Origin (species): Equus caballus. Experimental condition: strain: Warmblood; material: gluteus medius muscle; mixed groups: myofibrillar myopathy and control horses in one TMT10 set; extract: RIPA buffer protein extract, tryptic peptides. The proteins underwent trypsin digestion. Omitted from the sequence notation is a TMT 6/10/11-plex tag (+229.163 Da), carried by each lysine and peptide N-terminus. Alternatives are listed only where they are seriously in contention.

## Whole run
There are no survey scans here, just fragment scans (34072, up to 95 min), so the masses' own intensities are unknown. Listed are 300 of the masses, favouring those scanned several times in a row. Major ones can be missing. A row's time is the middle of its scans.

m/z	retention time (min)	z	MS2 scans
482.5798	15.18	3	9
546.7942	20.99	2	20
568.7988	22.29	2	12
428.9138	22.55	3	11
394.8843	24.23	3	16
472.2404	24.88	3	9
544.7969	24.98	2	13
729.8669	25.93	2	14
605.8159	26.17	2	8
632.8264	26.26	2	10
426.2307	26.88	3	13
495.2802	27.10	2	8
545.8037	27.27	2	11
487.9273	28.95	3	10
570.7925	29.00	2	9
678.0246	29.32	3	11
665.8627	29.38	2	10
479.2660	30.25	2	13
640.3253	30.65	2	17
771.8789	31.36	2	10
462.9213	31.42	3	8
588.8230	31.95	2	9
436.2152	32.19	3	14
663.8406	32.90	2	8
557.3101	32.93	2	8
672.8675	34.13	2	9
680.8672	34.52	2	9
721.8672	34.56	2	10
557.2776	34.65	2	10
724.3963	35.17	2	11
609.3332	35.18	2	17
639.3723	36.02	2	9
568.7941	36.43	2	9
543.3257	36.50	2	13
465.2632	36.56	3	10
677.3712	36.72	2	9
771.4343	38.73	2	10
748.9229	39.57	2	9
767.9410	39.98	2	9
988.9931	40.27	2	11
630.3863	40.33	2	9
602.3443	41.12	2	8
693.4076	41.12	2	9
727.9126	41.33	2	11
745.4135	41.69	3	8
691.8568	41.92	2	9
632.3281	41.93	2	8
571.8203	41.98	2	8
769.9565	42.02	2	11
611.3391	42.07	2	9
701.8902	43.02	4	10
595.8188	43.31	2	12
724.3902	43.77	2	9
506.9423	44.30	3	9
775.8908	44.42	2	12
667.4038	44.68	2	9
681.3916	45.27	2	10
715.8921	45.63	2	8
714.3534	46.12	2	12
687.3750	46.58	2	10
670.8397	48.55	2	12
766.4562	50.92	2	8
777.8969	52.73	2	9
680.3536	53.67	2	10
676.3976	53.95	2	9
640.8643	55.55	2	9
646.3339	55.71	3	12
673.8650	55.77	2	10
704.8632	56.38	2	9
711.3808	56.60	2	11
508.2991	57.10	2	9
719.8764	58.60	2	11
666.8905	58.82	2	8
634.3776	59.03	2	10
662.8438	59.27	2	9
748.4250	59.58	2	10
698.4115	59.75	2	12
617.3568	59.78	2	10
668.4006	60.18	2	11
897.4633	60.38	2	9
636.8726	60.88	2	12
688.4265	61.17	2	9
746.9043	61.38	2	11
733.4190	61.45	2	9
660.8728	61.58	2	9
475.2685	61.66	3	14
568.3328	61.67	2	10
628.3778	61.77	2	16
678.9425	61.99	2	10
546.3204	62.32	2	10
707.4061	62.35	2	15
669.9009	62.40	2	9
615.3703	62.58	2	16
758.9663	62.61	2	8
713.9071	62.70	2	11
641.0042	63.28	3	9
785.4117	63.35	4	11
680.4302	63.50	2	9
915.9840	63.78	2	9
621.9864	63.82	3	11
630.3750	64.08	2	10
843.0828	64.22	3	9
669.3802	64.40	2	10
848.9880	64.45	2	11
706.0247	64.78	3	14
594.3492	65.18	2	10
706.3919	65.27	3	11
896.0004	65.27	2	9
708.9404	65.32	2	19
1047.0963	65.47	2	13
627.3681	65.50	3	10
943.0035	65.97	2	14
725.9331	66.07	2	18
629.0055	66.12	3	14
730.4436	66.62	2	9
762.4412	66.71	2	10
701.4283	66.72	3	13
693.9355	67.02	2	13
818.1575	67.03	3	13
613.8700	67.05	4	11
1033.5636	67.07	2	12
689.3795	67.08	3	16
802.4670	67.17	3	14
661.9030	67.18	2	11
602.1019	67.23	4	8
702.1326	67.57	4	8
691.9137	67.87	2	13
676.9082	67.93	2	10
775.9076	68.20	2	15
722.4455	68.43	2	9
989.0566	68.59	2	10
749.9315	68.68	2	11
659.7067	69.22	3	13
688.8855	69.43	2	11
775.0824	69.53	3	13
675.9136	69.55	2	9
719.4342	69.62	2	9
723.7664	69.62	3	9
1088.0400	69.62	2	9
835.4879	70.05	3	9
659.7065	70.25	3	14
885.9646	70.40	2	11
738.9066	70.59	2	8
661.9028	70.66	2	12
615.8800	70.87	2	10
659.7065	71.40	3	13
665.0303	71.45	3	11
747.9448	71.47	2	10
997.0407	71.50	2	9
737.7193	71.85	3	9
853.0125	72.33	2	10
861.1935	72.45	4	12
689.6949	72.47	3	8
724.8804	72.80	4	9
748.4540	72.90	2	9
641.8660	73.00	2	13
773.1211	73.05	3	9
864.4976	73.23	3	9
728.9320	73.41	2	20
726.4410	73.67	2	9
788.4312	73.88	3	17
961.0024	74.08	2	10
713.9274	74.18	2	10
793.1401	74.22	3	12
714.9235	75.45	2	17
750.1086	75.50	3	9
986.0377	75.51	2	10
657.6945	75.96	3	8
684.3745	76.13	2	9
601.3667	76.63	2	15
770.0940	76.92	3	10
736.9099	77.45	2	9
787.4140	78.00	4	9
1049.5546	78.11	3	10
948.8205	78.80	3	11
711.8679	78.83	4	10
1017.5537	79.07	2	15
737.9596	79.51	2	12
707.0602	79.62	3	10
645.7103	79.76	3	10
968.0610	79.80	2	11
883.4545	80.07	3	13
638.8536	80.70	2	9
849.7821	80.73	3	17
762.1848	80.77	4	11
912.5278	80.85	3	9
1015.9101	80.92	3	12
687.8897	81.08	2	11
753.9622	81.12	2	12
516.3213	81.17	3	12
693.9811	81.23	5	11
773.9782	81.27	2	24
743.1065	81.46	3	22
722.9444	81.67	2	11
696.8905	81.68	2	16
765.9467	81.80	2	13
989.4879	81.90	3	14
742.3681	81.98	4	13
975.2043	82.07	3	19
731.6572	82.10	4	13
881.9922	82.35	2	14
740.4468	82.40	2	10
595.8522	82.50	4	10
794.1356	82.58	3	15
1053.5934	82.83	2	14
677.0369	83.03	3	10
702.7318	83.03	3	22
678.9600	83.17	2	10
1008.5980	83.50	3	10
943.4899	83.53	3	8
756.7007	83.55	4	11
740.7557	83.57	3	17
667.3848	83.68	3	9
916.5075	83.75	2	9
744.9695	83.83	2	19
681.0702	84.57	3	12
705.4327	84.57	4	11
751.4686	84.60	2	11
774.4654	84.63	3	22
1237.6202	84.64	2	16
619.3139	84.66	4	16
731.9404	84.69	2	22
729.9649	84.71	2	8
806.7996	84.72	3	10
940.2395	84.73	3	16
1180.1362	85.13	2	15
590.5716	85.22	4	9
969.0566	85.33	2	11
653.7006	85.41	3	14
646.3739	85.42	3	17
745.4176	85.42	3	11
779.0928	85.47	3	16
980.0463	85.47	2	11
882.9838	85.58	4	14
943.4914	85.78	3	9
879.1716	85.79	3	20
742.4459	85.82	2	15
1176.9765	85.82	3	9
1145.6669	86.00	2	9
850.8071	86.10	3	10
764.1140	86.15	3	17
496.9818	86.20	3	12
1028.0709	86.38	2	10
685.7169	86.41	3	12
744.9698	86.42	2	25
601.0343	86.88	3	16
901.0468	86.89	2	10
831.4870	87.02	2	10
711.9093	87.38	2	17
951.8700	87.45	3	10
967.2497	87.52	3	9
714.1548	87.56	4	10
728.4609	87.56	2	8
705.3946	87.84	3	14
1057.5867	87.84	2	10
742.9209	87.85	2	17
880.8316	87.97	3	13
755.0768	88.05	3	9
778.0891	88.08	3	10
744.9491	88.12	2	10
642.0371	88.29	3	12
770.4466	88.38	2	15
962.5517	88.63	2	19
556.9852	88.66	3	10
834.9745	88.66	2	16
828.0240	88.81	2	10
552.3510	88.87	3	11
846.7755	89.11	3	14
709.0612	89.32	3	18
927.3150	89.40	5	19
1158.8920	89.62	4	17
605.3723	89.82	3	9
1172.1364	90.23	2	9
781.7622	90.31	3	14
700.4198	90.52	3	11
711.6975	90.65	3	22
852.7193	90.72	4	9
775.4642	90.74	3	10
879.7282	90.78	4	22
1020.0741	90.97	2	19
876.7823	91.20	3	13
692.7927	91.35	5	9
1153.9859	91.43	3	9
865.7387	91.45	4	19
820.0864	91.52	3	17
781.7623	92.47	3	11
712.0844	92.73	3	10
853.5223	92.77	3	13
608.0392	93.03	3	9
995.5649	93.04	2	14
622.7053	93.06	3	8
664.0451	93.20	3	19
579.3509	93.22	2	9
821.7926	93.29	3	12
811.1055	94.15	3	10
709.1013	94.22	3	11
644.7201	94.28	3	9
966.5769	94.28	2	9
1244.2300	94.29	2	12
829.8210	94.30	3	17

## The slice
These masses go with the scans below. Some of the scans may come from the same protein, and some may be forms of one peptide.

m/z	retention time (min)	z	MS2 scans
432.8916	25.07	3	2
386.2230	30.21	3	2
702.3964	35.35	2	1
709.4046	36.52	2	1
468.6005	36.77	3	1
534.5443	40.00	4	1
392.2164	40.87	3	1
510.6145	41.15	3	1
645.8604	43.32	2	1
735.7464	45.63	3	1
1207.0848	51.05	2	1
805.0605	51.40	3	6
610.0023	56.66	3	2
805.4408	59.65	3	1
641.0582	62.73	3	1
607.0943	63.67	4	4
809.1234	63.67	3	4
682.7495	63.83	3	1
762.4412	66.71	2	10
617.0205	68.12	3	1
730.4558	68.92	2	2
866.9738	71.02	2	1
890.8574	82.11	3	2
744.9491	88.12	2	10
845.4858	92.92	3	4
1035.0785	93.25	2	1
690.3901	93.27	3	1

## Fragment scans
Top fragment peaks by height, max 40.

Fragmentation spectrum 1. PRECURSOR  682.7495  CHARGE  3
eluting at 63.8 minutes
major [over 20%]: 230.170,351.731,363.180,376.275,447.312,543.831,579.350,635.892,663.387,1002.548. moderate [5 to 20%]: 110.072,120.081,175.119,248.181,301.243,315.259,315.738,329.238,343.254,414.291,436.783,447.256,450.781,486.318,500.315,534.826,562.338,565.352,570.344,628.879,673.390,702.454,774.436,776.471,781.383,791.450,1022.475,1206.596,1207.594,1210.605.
Match: KDPTVSALITDAK [0.99]
Labelled peaks: {"230.170": "intact tag", "351.731": "b2^2", "376.275": "y1", "447.312": "y2", "450.781": "b4^2", "500.315": "b5^2", "534.826": "b6-H2O^2", "543.831": "b6^2", "562.338": "y3", "570.344": "b7-H2O^2", "579.350": "b7^2", "635.892": "b8^2", "663.387": "y4", "702.454": "b2", "776.471": "y5"}

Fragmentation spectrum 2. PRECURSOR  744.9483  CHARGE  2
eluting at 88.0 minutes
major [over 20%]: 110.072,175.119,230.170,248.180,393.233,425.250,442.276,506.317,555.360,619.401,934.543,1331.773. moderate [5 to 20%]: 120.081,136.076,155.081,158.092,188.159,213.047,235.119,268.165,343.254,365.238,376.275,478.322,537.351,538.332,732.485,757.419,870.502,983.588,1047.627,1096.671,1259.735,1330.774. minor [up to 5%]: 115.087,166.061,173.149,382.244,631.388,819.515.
Match: YLLLSDLPGIR [0.99]
Labelled peaks: {"136.076": "imm(Y)", "155.081": "internal-PG", "158.092": "y1-NH3", "175.119": "y1", "230.170": "intact tag", "268.165": "internal-LPG", "365.238": "a1", "393.233": "b1", "425.250": "y4-NH3", "442.276": "y4", "478.322": "a2", "506.317": "b2", "538.332": "y5-NH3", "555.360": "y5", "619.401": "b3", "732.485": "b4", "757.419": "y7", "819.515": "b5", "870.502": "y8", "934.543": "b6", "983.588": "y9", "1047.627": "b7", "1096.671": "y10"}

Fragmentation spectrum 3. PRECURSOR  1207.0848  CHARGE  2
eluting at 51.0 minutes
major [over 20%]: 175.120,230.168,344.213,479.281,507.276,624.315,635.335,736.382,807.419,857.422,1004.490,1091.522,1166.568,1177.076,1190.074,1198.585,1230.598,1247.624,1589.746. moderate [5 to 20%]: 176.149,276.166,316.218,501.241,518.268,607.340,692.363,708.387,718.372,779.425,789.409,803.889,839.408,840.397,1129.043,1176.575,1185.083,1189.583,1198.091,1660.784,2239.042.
Match: WIDDGTSSGINFTM[Oxidation]NLPSGR [0.50] / none of these [0.50]
Labelled peaks: {"175.120": "y1", "624.315": "y11-H2O^2", "1004.490": "b7", "1091.522": "b8", "1198.091": "parent-H2O^2", "1198.585": "parent-NH3^2", "1247.624": "y11-H2O", "2239.042": "b19"}

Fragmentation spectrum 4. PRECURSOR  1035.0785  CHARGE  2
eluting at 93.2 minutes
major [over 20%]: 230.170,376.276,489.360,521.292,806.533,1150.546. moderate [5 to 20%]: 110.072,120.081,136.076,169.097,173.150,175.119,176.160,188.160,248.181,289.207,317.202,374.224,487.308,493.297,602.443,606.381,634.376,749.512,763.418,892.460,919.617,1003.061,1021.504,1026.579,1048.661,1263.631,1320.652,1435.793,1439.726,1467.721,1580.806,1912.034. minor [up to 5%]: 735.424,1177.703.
Match: SGFIEEEELGFILK [0.99]
Labelled peaks: {"120.081": "imm(F)", "230.170": "intact tag", "289.207": "a1", "317.202": "b1", "374.224": "b2", "376.276": "y1", "489.360": "y2", "493.297": "a3", "521.292": "b3", "602.443": "y3", "606.381": "a4", "634.376": "b4", "735.424": "a5", "749.512": "y4", "763.418": "b5", "806.533": "y5", "892.460": "b6", "919.617": "y6", "1021.504": "b7", "1048.661": "y7", "1150.546": "b8", "1177.703": "y8", "1263.631": "b9", "1320.652": "b10", "1435.793": "y10", "1439.726": "a11", "1467.721": "b11", "1580.806": "b12"}

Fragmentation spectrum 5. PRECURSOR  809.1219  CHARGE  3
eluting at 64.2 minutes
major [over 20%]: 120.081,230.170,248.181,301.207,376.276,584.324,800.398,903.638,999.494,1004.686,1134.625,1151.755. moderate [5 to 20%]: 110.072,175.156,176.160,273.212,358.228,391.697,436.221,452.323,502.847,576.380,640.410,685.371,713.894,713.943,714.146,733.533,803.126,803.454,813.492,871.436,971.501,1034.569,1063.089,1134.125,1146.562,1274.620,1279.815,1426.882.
Match: AGPETDAQFQFTGIKK [0.99]
Labelled peaks: {"120.081": "imm(F)", "230.170": "intact tag", "273.212": "a1", "301.207": "b1", "358.228": "b2", "376.276": "y1", "452.323": "y4^2", "502.847": "y5^2", "576.380": "y6^2", "584.324": "b4", "640.410": "y7^2", "685.371": "b5", "713.943": "y8^2", "733.533": "y2", "800.398": "b6", "803.126": "parent-H2O^3", "803.454": "parent-NH3^3", "813.492": "y10^2", "871.436": "b7", "903.638": "y4", "971.501": "a8", "999.494": "b8", "1004.686": "y5", "1034.569": "y14^2", "1063.089": "y15^2", "1146.562": "b9", "1151.755": "y6", "1274.620": "b10", "1279.815": "y7", "1426.882": "y8"}

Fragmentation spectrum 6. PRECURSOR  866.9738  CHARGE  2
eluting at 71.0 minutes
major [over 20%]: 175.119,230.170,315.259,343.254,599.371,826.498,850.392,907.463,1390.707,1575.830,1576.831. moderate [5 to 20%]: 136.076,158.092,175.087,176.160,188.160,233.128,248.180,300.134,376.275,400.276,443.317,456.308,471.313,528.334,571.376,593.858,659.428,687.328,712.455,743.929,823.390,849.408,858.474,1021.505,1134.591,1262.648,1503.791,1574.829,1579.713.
Match: LGAGALNPGSYASLGR [0.99]
Labelled peaks: {"136.076": "imm(Y)", "158.092": "y1-NH3", "175.119": "y1", "230.170": "intact tag", "315.259": "a1", "343.254": "b1", "400.276": "b2", "443.317": "a3", "471.313": "b3", "528.334": "b4", "571.376": "a5", "599.371": "b5", "712.455": "b6", "826.498": "b7", "858.474": "parent-NH3^2", "907.463": "y9", "1021.505": "y10", "1134.591": "y11", "1262.648": "y13", "1390.707": "y15"}

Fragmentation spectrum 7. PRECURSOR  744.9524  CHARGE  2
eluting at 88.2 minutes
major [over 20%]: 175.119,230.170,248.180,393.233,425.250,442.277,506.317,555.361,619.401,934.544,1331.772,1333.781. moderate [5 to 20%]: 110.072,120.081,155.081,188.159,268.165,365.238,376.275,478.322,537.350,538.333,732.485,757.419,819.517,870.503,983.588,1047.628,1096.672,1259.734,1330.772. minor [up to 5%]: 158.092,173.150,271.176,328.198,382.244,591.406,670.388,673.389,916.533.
Same precursor as scan 2 and at about the same time. The peaks in common include that scan's b7, y1, y4, y5, y7, y8, y9 and y10.
Match: YLLLSDLPGIR [0.99]
Labelled peaks: {"155.081": "internal-PG", "158.092": "y1-NH3", "175.119": "y1", "230.170": "intact tag", "268.165": "internal-LPG", "271.176": "y2-NH3", "328.198": "y3-NH3", "365.238": "a1", "393.233": "b1", "425.250": "y4-NH3", "442.277": "y4", "478.322": "a2", "506.317": "b2", "538.333": "y5-NH3", "555.361": "y5", "591.406": "a3", "619.401": "b3", "670.388": "y6", "732.485": "b4", "757.419": "y7", "819.517": "b5", "870.503": "y8", "916.533": "b6-H2O", "934.544": "b6", "983.588": "y9", "1047.628": "b7", "1096.672": "y10"}

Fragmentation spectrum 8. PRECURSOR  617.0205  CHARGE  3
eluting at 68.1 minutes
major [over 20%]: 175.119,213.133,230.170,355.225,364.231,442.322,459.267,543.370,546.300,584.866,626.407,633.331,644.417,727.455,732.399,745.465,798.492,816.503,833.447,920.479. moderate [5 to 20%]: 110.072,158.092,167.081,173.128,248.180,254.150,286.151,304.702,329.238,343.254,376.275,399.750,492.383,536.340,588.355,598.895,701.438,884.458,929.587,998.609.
Match: VLTTTALSTVSSGVQR [0.99]
Labelled peaks: {"158.092": "y1-NH3", "175.119": "y1", "230.170": "intact tag", "286.151": "y2-NH3", "329.238": "b1", "442.322": "b2", "459.267": "y4", "543.370": "b3", "546.300": "y5", "626.407": "b4-H2O", "633.331": "y6", "644.417": "b4", "727.455": "b5-H2O", "732.399": "y7", "745.465": "b5", "798.492": "b6-H2O", "816.503": "b6", "833.447": "y8", "920.479": "y9", "929.587": "b7", "998.609": "b8-H2O"}

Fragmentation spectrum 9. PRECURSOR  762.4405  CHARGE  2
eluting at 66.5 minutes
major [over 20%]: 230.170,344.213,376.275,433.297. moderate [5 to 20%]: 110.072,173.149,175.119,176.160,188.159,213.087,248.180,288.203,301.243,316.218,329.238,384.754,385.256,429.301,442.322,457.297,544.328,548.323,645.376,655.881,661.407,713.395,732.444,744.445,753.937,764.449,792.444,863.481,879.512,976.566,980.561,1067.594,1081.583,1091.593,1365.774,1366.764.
Match: HPITNAIDGK [0.99]
Labelled peaks: {"110.072": "imm(H)", "230.170": "intact tag", "376.275": "y1", "433.297": "y2", "548.323": "y3", "661.407": "y4", "732.444": "y5", "753.937": "parent-NH3^2", "1091.593": "b8"}

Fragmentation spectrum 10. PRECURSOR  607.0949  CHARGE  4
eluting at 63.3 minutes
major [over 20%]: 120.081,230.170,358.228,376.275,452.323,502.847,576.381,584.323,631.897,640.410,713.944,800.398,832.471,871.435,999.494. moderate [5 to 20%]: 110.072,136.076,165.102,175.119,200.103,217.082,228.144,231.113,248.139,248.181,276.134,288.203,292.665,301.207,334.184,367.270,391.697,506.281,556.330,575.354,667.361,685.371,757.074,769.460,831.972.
The same neutral mass as scan 5, in a different charge state. The peaks in common include scan 5's b7, b8, y1, y4^2, y5^2, y6^2, y7^2 and y8^2.
Match: AGPETDAQFQFTGIKK [0.99]
Labelled peaks: {"120.081": "imm(F)", "200.103": "internal-AQ", "217.082": "internal-TD", "230.170": "intact tag", "248.139": "internal-QF-CO", "276.134": "internal-QF", "301.207": "b1", "358.228": "b2", "367.270": "y2^2", "376.275": "y1", "452.323": "y4^2", "502.847": "y5^2", "556.330": "a4", "576.381": "y6^2", "584.323": "b4", "631.897": "y7-NH3^2", "640.410": "y7^2", "667.361": "b5-H2O", "685.371": "b5", "713.944": "y8^2", "769.460": "y9-NH3^2", "800.398": "b6", "871.435": "b7", "999.494": "b8"}

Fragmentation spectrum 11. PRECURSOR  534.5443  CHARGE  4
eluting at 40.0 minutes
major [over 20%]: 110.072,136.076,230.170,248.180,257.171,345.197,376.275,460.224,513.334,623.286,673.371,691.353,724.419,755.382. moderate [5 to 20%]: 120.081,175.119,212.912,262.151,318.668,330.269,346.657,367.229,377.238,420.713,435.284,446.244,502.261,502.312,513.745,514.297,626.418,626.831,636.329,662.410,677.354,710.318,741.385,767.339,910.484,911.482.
Match: DDYSGQKEQLHK [0.99]
Labelled peaks: {"110.072": "imm(H)", "136.076": "imm(Y)", "230.170": "intact tag", "257.171": "y2^2", "345.197": "b1", "376.275": "y1", "460.224": "b2", "513.334": "y2", "623.286": "b3", "626.418": "y3", "626.831": "b7^2", "691.353": "b8^2", "710.318": "b4", "755.382": "b9^2", "767.339": "b5"}

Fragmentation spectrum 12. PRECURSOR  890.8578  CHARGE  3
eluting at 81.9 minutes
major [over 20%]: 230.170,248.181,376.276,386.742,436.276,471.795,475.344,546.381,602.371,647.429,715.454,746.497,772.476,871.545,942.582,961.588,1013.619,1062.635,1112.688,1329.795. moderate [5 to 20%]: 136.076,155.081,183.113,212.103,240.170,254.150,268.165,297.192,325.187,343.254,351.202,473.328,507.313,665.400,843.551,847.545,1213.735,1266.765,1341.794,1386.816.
Match: LTGTLGVAAVTAGPGLTNTVTAVK [0.99]
Labelled peaks: {"155.081": "internal-GP", "212.103": "internal-GPG", "230.170": "intact tag", "268.165": "internal-PGL", "325.187": "internal-GPGL", "343.254": "b1", "376.276": "y1", "473.328": "a3", "475.344": "y2", "546.381": "y3", "602.371": "b4", "647.429": "y4", "665.400": "y11^2", "715.454": "b5", "746.497": "y5", "772.476": "b6", "843.551": "a7", "847.545": "y6", "871.545": "b7", "942.582": "b8", "961.588": "y7", "1013.619": "b9", "1062.635": "y8", "1112.688": "b10", "1213.735": "b11", "1266.765": "b12-H2O", "1329.795": "y11", "1341.794": "b13", "1386.816": "y12"}

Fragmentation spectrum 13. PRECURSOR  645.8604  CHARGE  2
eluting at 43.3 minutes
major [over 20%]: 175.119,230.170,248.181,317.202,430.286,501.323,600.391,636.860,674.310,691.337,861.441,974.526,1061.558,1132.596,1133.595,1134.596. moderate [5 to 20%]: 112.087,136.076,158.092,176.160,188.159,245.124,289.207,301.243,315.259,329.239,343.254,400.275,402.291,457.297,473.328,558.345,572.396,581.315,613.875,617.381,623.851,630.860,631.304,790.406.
Match: SIAVPGTSSSR [0.99]
Labelled peaks: {"112.087": "imm(R-NH3)", "158.092": "y1-NH3", "175.119": "y1", "230.170": "intact tag", "245.124": "y2-NH3", "289.207": "a1", "317.202": "b1", "402.291": "a2", "430.286": "b2", "473.328": "a3", "501.323": "b3", "572.396": "a4", "600.391": "b4", "636.860": "parent-H2O^2", "674.310": "y7-NH3", "691.337": "y7", "790.406": "y8", "861.441": "y9", "974.526": "y10"}

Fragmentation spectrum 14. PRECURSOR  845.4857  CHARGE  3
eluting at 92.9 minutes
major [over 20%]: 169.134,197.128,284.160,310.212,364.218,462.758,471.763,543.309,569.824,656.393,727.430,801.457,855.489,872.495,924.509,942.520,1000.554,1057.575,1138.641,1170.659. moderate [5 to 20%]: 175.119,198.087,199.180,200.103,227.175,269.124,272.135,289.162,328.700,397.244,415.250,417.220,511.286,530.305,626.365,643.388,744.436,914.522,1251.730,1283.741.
Match: NAQIAQSPVLLLGGAAGTLLQNR [0.99]
Labelled peaks: {"169.134": "internal-PV-CO", "175.119": "y1", "197.128": "internal-PV", "199.180": "internal-LL-CO", "200.103": "internal-AQ", "227.175": "internal-LL", "272.135": "y2-NH3", "284.160": "internal-SPV", "289.162": "y2", "310.212": "internal-PVL", "397.244": "b2-H2O", "415.250": "b2", "417.220": "y3", "530.305": "y4", "543.309": "b3", "626.365": "y5-NH3", "643.388": "y5", "656.393": "b4", "727.430": "b5", "744.436": "y6", "801.457": "y7", "855.489": "b6", "872.495": "y8", "914.522": "a7", "924.509": "b7-H2O", "942.520": "b7", "1000.554": "y10", "1057.575": "y11", "1138.641": "b9", "1170.659": "y12", "1251.730": "b10", "1283.741": "y13"}

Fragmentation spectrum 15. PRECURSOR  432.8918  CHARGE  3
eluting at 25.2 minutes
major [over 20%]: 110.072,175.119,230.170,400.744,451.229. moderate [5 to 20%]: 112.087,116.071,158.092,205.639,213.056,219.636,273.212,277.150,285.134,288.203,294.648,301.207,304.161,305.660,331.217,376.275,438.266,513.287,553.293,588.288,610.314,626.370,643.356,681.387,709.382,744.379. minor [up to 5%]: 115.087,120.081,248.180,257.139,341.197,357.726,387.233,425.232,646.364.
Match: AHDGVHFER [0.99]
Labelled peaks: {"110.072": "imm(H)", "112.087": "imm(R-NH3)", "120.081": "imm(F)", "158.092": "y1-NH3", "175.119": "y1", "219.636": "b2^2", "230.170": "intact tag", "257.139": "internal-HF-CO", "273.212": "a1", "277.150": "b3^2", "285.134": "internal-HF", "294.648": "y4^2", "301.207": "b1", "304.161": "y2", "305.660": "b4^2", "438.266": "b2", "451.229": "y3", "553.293": "b3", "588.288": "y4", "610.314": "b4", "681.387": "a5", "709.382": "b5", "744.379": "y6"}

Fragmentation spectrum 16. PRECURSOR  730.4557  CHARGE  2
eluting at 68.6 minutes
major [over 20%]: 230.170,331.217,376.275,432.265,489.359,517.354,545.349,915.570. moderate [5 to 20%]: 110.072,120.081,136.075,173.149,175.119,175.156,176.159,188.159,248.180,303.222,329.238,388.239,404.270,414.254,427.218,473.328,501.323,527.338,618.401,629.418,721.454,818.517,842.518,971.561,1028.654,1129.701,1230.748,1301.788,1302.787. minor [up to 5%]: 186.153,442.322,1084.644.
Match: TTLPSLELK [0.99]
Labelled peaks: {"230.170": "intact tag", "303.222": "a1", "331.217": "b1", "376.275": "y1", "404.270": "a2", "414.254": "b2-H2O", "427.218": "internal-PSLE", "432.265": "b2", "489.359": "y2", "517.354": "a3", "527.338": "b3-H2O", "545.349": "b3", "618.401": "y3", "721.454": "parent-H2O^2", "818.517": "y5", "842.518": "b6", "915.570": "y6", "971.561": "b7", "1028.654": "y7", "1084.644": "b8", "1129.701": "y8"}

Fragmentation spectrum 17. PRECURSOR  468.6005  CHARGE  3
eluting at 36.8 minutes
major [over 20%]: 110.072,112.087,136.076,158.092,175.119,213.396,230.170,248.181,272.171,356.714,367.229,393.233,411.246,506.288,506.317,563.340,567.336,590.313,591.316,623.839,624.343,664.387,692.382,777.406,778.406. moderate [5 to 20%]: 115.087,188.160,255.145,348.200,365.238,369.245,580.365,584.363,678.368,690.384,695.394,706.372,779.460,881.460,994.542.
Match: YLGEQGVRPR [0.99]
Labelled peaks: {"112.087": "imm(R-NH3)", "136.076": "imm(Y)", "158.092": "y1-NH3", "175.119": "y1", "230.170": "intact tag", "255.145": "y2-NH3", "272.171": "y2", "348.200": "y6-NH3^2", "356.714": "y6^2", "365.238": "a1", "393.233": "b1", "411.246": "y3-NH3", "506.288": "y9^2", "506.317": "b2", "563.340": "b3", "567.336": "y5-NH3", "584.363": "y5", "664.387": "a4", "692.382": "b4", "695.394": "y6-NH3", "881.460": "y8-NH3", "994.542": "y9-NH3"}

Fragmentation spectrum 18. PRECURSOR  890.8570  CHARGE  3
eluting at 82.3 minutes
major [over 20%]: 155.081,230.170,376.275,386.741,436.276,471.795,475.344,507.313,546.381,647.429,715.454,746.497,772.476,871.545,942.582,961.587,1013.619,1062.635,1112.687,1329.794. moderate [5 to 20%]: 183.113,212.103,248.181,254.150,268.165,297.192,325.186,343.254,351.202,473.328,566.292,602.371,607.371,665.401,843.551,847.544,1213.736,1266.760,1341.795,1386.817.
Same precursor as scan 12 and at about the same time. The peaks in common include that scan's y4, y5, y6, y7, y8, y11, y11^2 and y12.
Match: LTGTLGVAAVTAGPGLTNTVTAVK [0.99]
Labelled peaks: {"155.081": "internal-GP", "212.103": "internal-GPG", "230.170": "intact tag", "268.165": "internal-PGL", "325.186": "internal-GPGL", "343.254": "b1", "376.275": "y1", "473.328": "a3", "475.344": "y2", "546.381": "y3", "602.371": "b4", "647.429": "y4", "665.401": "y11^2", "715.454": "b5", "746.497": "y5", "772.476": "b6", "843.551": "a7", "847.544": "y6", "871.545": "b7", "942.582": "b8", "961.587": "y7", "1013.619": "b9", "1062.635": "y8", "1112.687": "b10", "1213.736": "b11", "1266.760": "b12-H2O", "1329.794": "y11", "1341.795": "b13", "1386.817": "y12"}

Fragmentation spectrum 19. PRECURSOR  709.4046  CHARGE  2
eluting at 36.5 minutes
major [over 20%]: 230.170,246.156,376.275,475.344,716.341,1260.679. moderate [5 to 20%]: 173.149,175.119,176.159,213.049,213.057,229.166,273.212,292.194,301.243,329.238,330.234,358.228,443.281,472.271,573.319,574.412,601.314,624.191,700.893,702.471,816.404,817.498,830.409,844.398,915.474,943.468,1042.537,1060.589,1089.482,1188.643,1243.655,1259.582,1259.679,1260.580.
Match: QNEDQVVK [0.99]
Labelled peaks: {"230.170": "intact tag", "330.234": "a1", "358.228": "b1", "376.275": "y1", "472.271": "b2", "475.344": "y2", "573.319": "a3", "574.412": "y3", "601.314": "b3", "700.893": "parent-NH3^2", "702.471": "y4", "716.341": "b4", "816.404": "a5", "817.498": "y5", "844.398": "b5", "915.474": "a6", "943.468": "b6", "1042.537": "b7", "1060.589": "y7"}

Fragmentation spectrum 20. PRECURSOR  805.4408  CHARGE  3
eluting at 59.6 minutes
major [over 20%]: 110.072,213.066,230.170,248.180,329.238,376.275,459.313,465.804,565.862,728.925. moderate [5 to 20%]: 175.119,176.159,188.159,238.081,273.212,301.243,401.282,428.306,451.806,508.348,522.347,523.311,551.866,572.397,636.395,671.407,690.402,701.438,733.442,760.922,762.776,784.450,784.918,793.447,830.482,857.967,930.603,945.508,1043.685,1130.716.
Match: KLTELSM[Oxidation]QDEELM[Oxidation]K [0.99]
Labelled peaks: {"230.170": "intact tag", "376.275": "y1", "401.282": "b3^2", "459.313": "y2-CH4SO", "465.804": "b4^2", "522.347": "b5^2", "523.311": "y2", "565.862": "b6^2", "572.397": "y3-CH4SO", "636.395": "y3", "701.438": "y4-CH4SO", "760.922": "b9^2", "830.482": "y5-CH4SO", "930.603": "b4", "945.508": "y6-CH4SO", "1043.685": "b5", "1130.716": "b6"}

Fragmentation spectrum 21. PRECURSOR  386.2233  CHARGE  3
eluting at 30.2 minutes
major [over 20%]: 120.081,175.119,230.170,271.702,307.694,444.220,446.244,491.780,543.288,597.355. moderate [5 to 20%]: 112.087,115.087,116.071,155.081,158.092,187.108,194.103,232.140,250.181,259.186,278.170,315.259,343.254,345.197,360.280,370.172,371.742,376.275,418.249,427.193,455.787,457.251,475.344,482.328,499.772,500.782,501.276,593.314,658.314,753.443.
Match: IRDVGPDR [0.99]
Labelled peaks: {"112.087": "imm(R-NH3)", "155.081": "internal-GP", "158.092": "y1-NH3", "175.119": "y1", "194.103": "y3^2", "230.170": "intact tag", "250.181": "b2^2", "307.694": "b3^2", "315.259": "a1", "343.254": "b1", "370.172": "y3-NH3", "427.193": "y4-NH3", "444.220": "y4", "482.328": "b2-NH3", "491.780": "b7^2", "543.288": "y5", "597.355": "b3-NH3", "658.314": "y6", "753.443": "b5-NH3"}

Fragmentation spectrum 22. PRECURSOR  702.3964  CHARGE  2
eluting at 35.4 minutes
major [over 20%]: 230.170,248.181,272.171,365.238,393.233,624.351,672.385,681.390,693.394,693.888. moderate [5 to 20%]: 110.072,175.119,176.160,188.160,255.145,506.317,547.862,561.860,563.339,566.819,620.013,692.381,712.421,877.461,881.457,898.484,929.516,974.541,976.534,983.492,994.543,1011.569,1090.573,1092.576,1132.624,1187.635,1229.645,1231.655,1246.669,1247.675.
Same neutral mass as scan 17, at another charge. Shared peaks include scan 17's b1, b2, b3, b4, y1 and y2.
Match: YLGEQGVRPR [0.99]
Labelled peaks: {"175.119": "y1", "230.170": "intact tag", "255.145": "y2-NH3", "272.171": "y2", "365.238": "a1", "393.233": "b1", "506.317": "b2", "563.339": "b3", "566.819": "b8^2", "692.381": "b4", "693.394": "parent-H2O^2", "693.888": "parent-NH3^2", "712.421": "y6", "877.461": "b6", "881.457": "y8-NH3", "898.484": "y8", "976.534": "b7", "994.543": "y9-NH3", "1011.569": "y9", "1132.624": "b8"}

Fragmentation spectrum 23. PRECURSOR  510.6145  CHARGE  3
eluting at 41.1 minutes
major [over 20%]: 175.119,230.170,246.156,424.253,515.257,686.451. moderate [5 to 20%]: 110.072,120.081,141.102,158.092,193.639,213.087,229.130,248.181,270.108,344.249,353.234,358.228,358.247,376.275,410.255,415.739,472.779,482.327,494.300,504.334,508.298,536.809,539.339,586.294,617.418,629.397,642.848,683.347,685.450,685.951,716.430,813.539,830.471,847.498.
Match: RIFSNPAGPDAR [0.99]
Labelled peaks: {"120.081": "imm(F)", "158.092": "y1-NH3", "175.119": "y1", "193.639": "b1^2", "213.087": "internal-PD", "229.130": "y2-NH3", "230.170": "intact tag", "246.156": "y2", "270.108": "internal-GPD", "358.228": "b4-H2O^2", "415.739": "b5-NH3^2", "424.253": "b5^2", "472.779": "b6^2", "482.327": "b2-NH3", "508.298": "b7^2", "515.257": "y5", "536.809": "b8^2", "586.294": "y6", "629.397": "b3-NH3", "642.848": "b10^2", "683.347": "y7", "716.430": "b4-NH3", "830.471": "b5-NH3", "847.498": "b5"}

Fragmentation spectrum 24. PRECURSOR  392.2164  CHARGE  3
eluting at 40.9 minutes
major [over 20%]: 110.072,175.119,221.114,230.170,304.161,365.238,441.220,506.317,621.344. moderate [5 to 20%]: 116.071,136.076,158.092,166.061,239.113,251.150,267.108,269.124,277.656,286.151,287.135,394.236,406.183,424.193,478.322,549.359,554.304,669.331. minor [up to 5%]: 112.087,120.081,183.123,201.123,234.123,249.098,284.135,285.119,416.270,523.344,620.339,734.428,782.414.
Match: YLDIHER [0.99]
Labelled peaks: {"110.072": "imm(H)", "112.087": "imm(R-NH3)", "136.076": "imm(Y)", "158.092": "y1-NH3", "175.119": "y1", "221.114": "y3^2", "230.170": "intact tag", "239.113": "internal-HE-CO", "249.098": "internal-HE-H2O", "251.150": "internal-IH", "267.108": "internal-HE", "277.656": "y4^2", "286.151": "y2-H2O", "287.135": "y2-NH3", "304.161": "y2", "365.238": "a1", "424.193": "y3-NH3", "441.220": "y3", "478.322": "a2", "506.317": "b2", "554.304": "y4", "621.344": "b3", "669.331": "y5", "734.428": "b4", "782.414": "y6"}

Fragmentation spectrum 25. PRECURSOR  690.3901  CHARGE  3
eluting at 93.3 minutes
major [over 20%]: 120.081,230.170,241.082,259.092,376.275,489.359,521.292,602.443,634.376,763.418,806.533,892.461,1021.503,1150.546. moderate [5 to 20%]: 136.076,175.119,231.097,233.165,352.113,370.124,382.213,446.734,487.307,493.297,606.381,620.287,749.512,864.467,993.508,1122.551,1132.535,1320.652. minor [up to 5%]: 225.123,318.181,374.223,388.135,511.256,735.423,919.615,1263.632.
The same neutral mass as scan 4, in a different charge state and at about the same time. The peaks in common include that scan's b9, b10, y1, y2, y3, y4, y5 and y6.
Match: SGFIEEEELGFILK [0.99]
Labelled peaks: {"120.081": "imm(F)", "230.170": "intact tag", "231.097": "internal-EE-CO", "241.082": "internal-EE-H2O", "259.092": "internal-EE", "318.181": "internal-GFI", "370.124": "internal-EEE-H2O", "374.223": "b2", "376.275": "y1", "388.135": "internal-EEE", "489.359": "y2", "493.297": "a3", "521.292": "b3", "602.443": "y3", "606.381": "a4", "634.376": "b4", "735.423": "a5", "749.512": "y4", "763.418": "b5", "806.533": "y5", "864.467": "a6", "892.461": "b6", "919.615": "y6", "993.508": "a7", "1021.503": "b7", "1122.551": "a8", "1132.535": "b8-H2O", "1150.546": "b8", "1263.632": "b9", "1320.652": "b10"}

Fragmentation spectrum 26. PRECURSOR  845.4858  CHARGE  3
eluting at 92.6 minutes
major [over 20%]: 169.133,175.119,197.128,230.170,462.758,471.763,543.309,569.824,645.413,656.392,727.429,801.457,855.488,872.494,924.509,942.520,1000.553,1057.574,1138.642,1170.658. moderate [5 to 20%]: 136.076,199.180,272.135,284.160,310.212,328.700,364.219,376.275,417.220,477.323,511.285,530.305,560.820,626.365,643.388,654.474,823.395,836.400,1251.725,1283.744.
The same precursor as scan 14 and at about the same time. Recurring here: scan 14's y4, y5, y7, y8, y10, y11, y12 and y13.
Match: NAQIAQSPVLLLGGAAGTLLQNR [0.99]
Labelled peaks: {"169.133": "internal-PV-CO", "175.119": "y1", "197.128": "internal-PV", "230.170": "intact tag", "272.135": "y2-NH3", "284.160": "internal-SPV", "310.212": "internal-PVL", "417.220": "y3", "530.305": "y4", "543.309": "b3", "626.365": "y5-NH3", "643.388": "y5", "656.392": "b4", "727.429": "b5", "801.457": "y7", "855.488": "b6", "872.494": "y8", "924.509": "b7-H2O", "942.520": "b7", "1000.553": "y10", "1057.574": "y11", "1138.642": "b9", "1170.658": "y12", "1251.725": "b10", "1283.744": "y13"}

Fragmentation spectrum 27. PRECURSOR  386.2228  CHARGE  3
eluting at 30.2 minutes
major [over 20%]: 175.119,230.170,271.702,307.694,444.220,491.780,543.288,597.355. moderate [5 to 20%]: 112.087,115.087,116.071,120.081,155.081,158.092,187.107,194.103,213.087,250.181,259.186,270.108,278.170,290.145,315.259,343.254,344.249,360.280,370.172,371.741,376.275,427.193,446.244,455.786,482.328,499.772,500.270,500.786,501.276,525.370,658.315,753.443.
The same precursor as scan 21 and at about the same time. Recurring here: scan 21's b2^2, b3^2, b7^2, y1, y3^2, y4, y5 and y6.
Match: IRDVGPDR [0.99]
Labelled peaks: {"112.087": "imm(R-NH3)", "155.081": "internal-GP", "158.092": "y1-NH3", "175.119": "y1", "194.103": "y3^2", "213.087": "internal-PD", "230.170": "intact tag", "250.181": "b2^2", "270.108": "internal-GPD", "290.145": "y2", "307.694": "b3^2", "315.259": "a1", "343.254": "b1", "370.172": "y3-NH3", "427.193": "y4-NH3", "444.220": "y4", "482.328": "b2-NH3", "491.780": "b7^2", "543.288": "y5", "597.355": "b3-NH3", "658.315": "y6", "753.443": "b5-NH3"}

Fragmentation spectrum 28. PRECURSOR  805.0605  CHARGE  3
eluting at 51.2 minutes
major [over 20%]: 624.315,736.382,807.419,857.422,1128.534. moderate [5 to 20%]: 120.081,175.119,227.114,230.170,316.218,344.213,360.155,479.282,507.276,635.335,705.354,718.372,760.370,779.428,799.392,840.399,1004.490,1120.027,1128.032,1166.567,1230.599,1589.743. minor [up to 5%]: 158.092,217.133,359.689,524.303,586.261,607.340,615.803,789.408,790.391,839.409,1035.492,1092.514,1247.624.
Match: WIDDGTSSGINFTM[Oxidation]NLPSGR [0.30] / none of these [0.70]
Labelled peaks: {"120.081": "imm(F)", "158.092": "y1-NH3", "175.119": "y1", "230.170": "intact tag", "624.315": "y11-H2O^2", "705.354": "y13^2", "790.391": "y7", "799.392": "y15^2", "1004.490": "b7", "1247.624": "y11-H2O"}

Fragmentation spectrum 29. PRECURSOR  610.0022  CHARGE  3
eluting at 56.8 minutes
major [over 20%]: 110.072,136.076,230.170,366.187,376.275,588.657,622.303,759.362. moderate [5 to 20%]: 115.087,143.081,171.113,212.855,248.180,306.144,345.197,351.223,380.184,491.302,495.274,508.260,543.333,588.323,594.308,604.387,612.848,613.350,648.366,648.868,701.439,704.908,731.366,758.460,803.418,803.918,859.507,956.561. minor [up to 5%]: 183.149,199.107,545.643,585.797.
Match: DYNHLPTGPLDK [0.99]
Labelled peaks: {"110.072": "imm(H)", "136.076": "imm(Y)", "171.113": "internal-PT-CO", "199.107": "internal-PT", "230.170": "intact tag", "345.197": "b1", "351.223": "y4^2", "376.275": "y1", "380.184": "b4^2", "491.302": "y2", "495.274": "y11^3", "508.260": "b2", "594.308": "a3", "604.387": "y3", "622.303": "b3", "701.439": "y4", "731.366": "a4", "758.460": "y5", "759.362": "b4", "859.507": "y6", "956.561": "y7"}

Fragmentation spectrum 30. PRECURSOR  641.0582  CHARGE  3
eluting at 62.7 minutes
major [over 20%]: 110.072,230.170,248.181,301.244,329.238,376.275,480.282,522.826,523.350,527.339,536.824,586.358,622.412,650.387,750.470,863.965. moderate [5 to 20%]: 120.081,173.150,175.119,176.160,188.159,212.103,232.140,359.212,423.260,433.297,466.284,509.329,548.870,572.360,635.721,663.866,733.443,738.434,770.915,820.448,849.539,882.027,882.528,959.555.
Match: EKENLVQVFK [0.99]
Labelled peaks: {"120.081": "imm(F)", "230.170": "intact tag", "359.212": "b1", "376.275": "y1", "423.260": "b3^2", "480.282": "b4^2", "523.350": "y2", "536.824": "b5^2", "586.358": "b6^2", "622.412": "y3", "650.387": "b7^2", "733.443": "y4-NH3", "750.470": "y4", "849.539": "y5", "959.555": "b4"}

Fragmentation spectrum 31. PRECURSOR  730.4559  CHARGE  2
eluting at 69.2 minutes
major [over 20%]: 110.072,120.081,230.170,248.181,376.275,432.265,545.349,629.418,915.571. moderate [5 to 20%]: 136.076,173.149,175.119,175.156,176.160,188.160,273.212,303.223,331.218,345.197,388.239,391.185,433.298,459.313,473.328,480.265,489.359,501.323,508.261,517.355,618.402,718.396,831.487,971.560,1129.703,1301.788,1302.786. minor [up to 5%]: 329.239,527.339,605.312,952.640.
The same precursor as scan 16. The peaks in common include that scan's b2, b3, b7, y1, y2, y3, y6 and y8.
Match: TTLPSLELK [0.99]
Labelled peaks: {"230.170": "intact tag", "303.223": "a1", "331.218": "b1", "376.275": "y1", "432.265": "b2", "489.359": "y2", "517.355": "a3", "527.339": "b3-H2O", "545.349": "b3", "618.402": "y3", "915.571": "y6", "971.560": "b7", "1129.703": "y8"}
Likely interfering peptide: DYPLIPVGK (2+, m/z 730.44): y2 433.298, b2 508.261, b3 605.312, y4 629.418, b4 718.396, b5 831.487, y7 952.640

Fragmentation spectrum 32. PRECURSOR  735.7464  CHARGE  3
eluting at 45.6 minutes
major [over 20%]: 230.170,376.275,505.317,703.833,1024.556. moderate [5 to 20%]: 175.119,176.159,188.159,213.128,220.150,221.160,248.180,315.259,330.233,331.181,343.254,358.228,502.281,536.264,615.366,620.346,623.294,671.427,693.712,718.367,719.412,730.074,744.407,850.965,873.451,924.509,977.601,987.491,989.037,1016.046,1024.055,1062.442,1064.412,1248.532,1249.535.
Match: QGSIEENQIKDEK [0.99]
Labelled peaks: {"230.170": "intact tag", "330.233": "a1", "358.228": "b1", "376.275": "y1", "502.281": "b3", "505.317": "y2", "615.366": "b4", "620.346": "y3", "730.074": "parent-NH3^3", "744.407": "b5", "850.965": "b11^2", "873.451": "b6", "924.509": "y12^2", "977.601": "y4", "987.491": "b7"}

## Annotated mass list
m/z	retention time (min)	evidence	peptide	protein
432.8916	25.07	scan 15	AHDGVHFER	PHOSPHO1
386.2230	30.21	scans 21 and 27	IRDVGPDR	DMAC2L
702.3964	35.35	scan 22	YLGEQGVRPR	PHOSPHO1
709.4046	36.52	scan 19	QNEDQVVK	ILVBL
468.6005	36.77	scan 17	YLGEQGVRPR	PHOSPHO1
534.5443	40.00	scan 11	DDYSGQKEQLHK	GSTO1
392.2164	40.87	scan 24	YLDIHER	TIMM10
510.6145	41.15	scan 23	RIFSNPAGPDAR	PHOSPHO1
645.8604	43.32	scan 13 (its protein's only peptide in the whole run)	SIAVPGTSSSR	DDI2 (rests on one peptide)
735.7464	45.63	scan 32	QGSIEENQIKDEK	CALD1
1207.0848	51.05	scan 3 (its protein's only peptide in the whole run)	WIDDGTSSGINFTM[Oxidation]NLPSGR (only a guess)	Ly49D, if the peptide is right (rests on one peptide)
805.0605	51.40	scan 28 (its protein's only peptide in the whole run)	WIDDGTSSGINFTM[Oxidation]NLPSGR (only a guess)	Ly49D, if the peptide is right (rests on one peptide)
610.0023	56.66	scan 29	DYNHLPTGPLDK	DMAC2L
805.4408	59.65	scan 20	KLTELSM[Oxidation]QDEELM[Oxidation]K	TIMM10
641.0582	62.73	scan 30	EKENLVQVFK	DMAC2L
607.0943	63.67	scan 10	AGPETDAQFQFTGIKK	ATP synthase membrane subunit k (A0A9L0SKE8)
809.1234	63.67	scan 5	AGPETDAQFQFTGIKK	ATP synthase membrane subunit k (A0A9L0SKE8)
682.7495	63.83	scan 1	KDPTVSALITDAK	GSTO1
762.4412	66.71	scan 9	HPITNAIDGK	LAMA2
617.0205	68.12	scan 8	VLTTTALSTVSSGVQR	CLASP2
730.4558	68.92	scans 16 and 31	TTLPSLELK	DMAC2L
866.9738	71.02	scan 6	LGAGALNPGSYASLGR	CLASP2
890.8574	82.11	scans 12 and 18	LTGTLGVAAVTAGPGLTNTVTAVK	ILVBL
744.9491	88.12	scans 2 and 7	YLLLSDLPGIR	DMAC2L
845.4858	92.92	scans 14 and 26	NAQIAQSPVLLLGGAAGTLLQNR	ILVBL
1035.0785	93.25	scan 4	SGFIEEEELGFILK	pvalb1
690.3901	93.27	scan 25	SGFIEEEELGFILK	pvalb1

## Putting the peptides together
- Scans 1 and 11: 2 peptides of Glutathione S-transferase omega (GSTO1, A0A5F5PNA8). These scans cover residues 172-183 and 243-255 of its 276 residues.
- Scans 2, 7, 16, 21, 27, 29, 30 and 31: 5 peptides of Distal membrane arm assembly component 2 like (DMAC2L, A0A9L0S894). These scans cover residues 166-173, 197-208 and 291-320 of its 324 residues.
- Scans 6 and 8: 2 peptides of Cytoplasmic linker associated protein 2 (CLASP2, A0A3Q2LFG6). These scans cover residues 433-448 and 491-506 of its 1296 residues.
- Scans 12, 14, 18, 19 and 26: 3 peptides of 2-hydroxyacyl-CoA lyase 2 (ILVBL, F6QMZ5). These scans cover residues 115-161 and 596-603 of its 636 residues.
- Scans 15, 17, 22 and 23: 3 peptides of Phosphoethanolamine/phosphocholine phosphatase (PHOSPHO1, F6XQJ9). These scans cover residues 157-166, 223-234 and 268-276 of its 360 residues.
- Scans 20 and 24: 2 peptides of Mitochondrial import inner membrane translocase subunit (TIMM10, F6RDH9). These scans cover residues 58-64 and 68-81 of its 90 residues.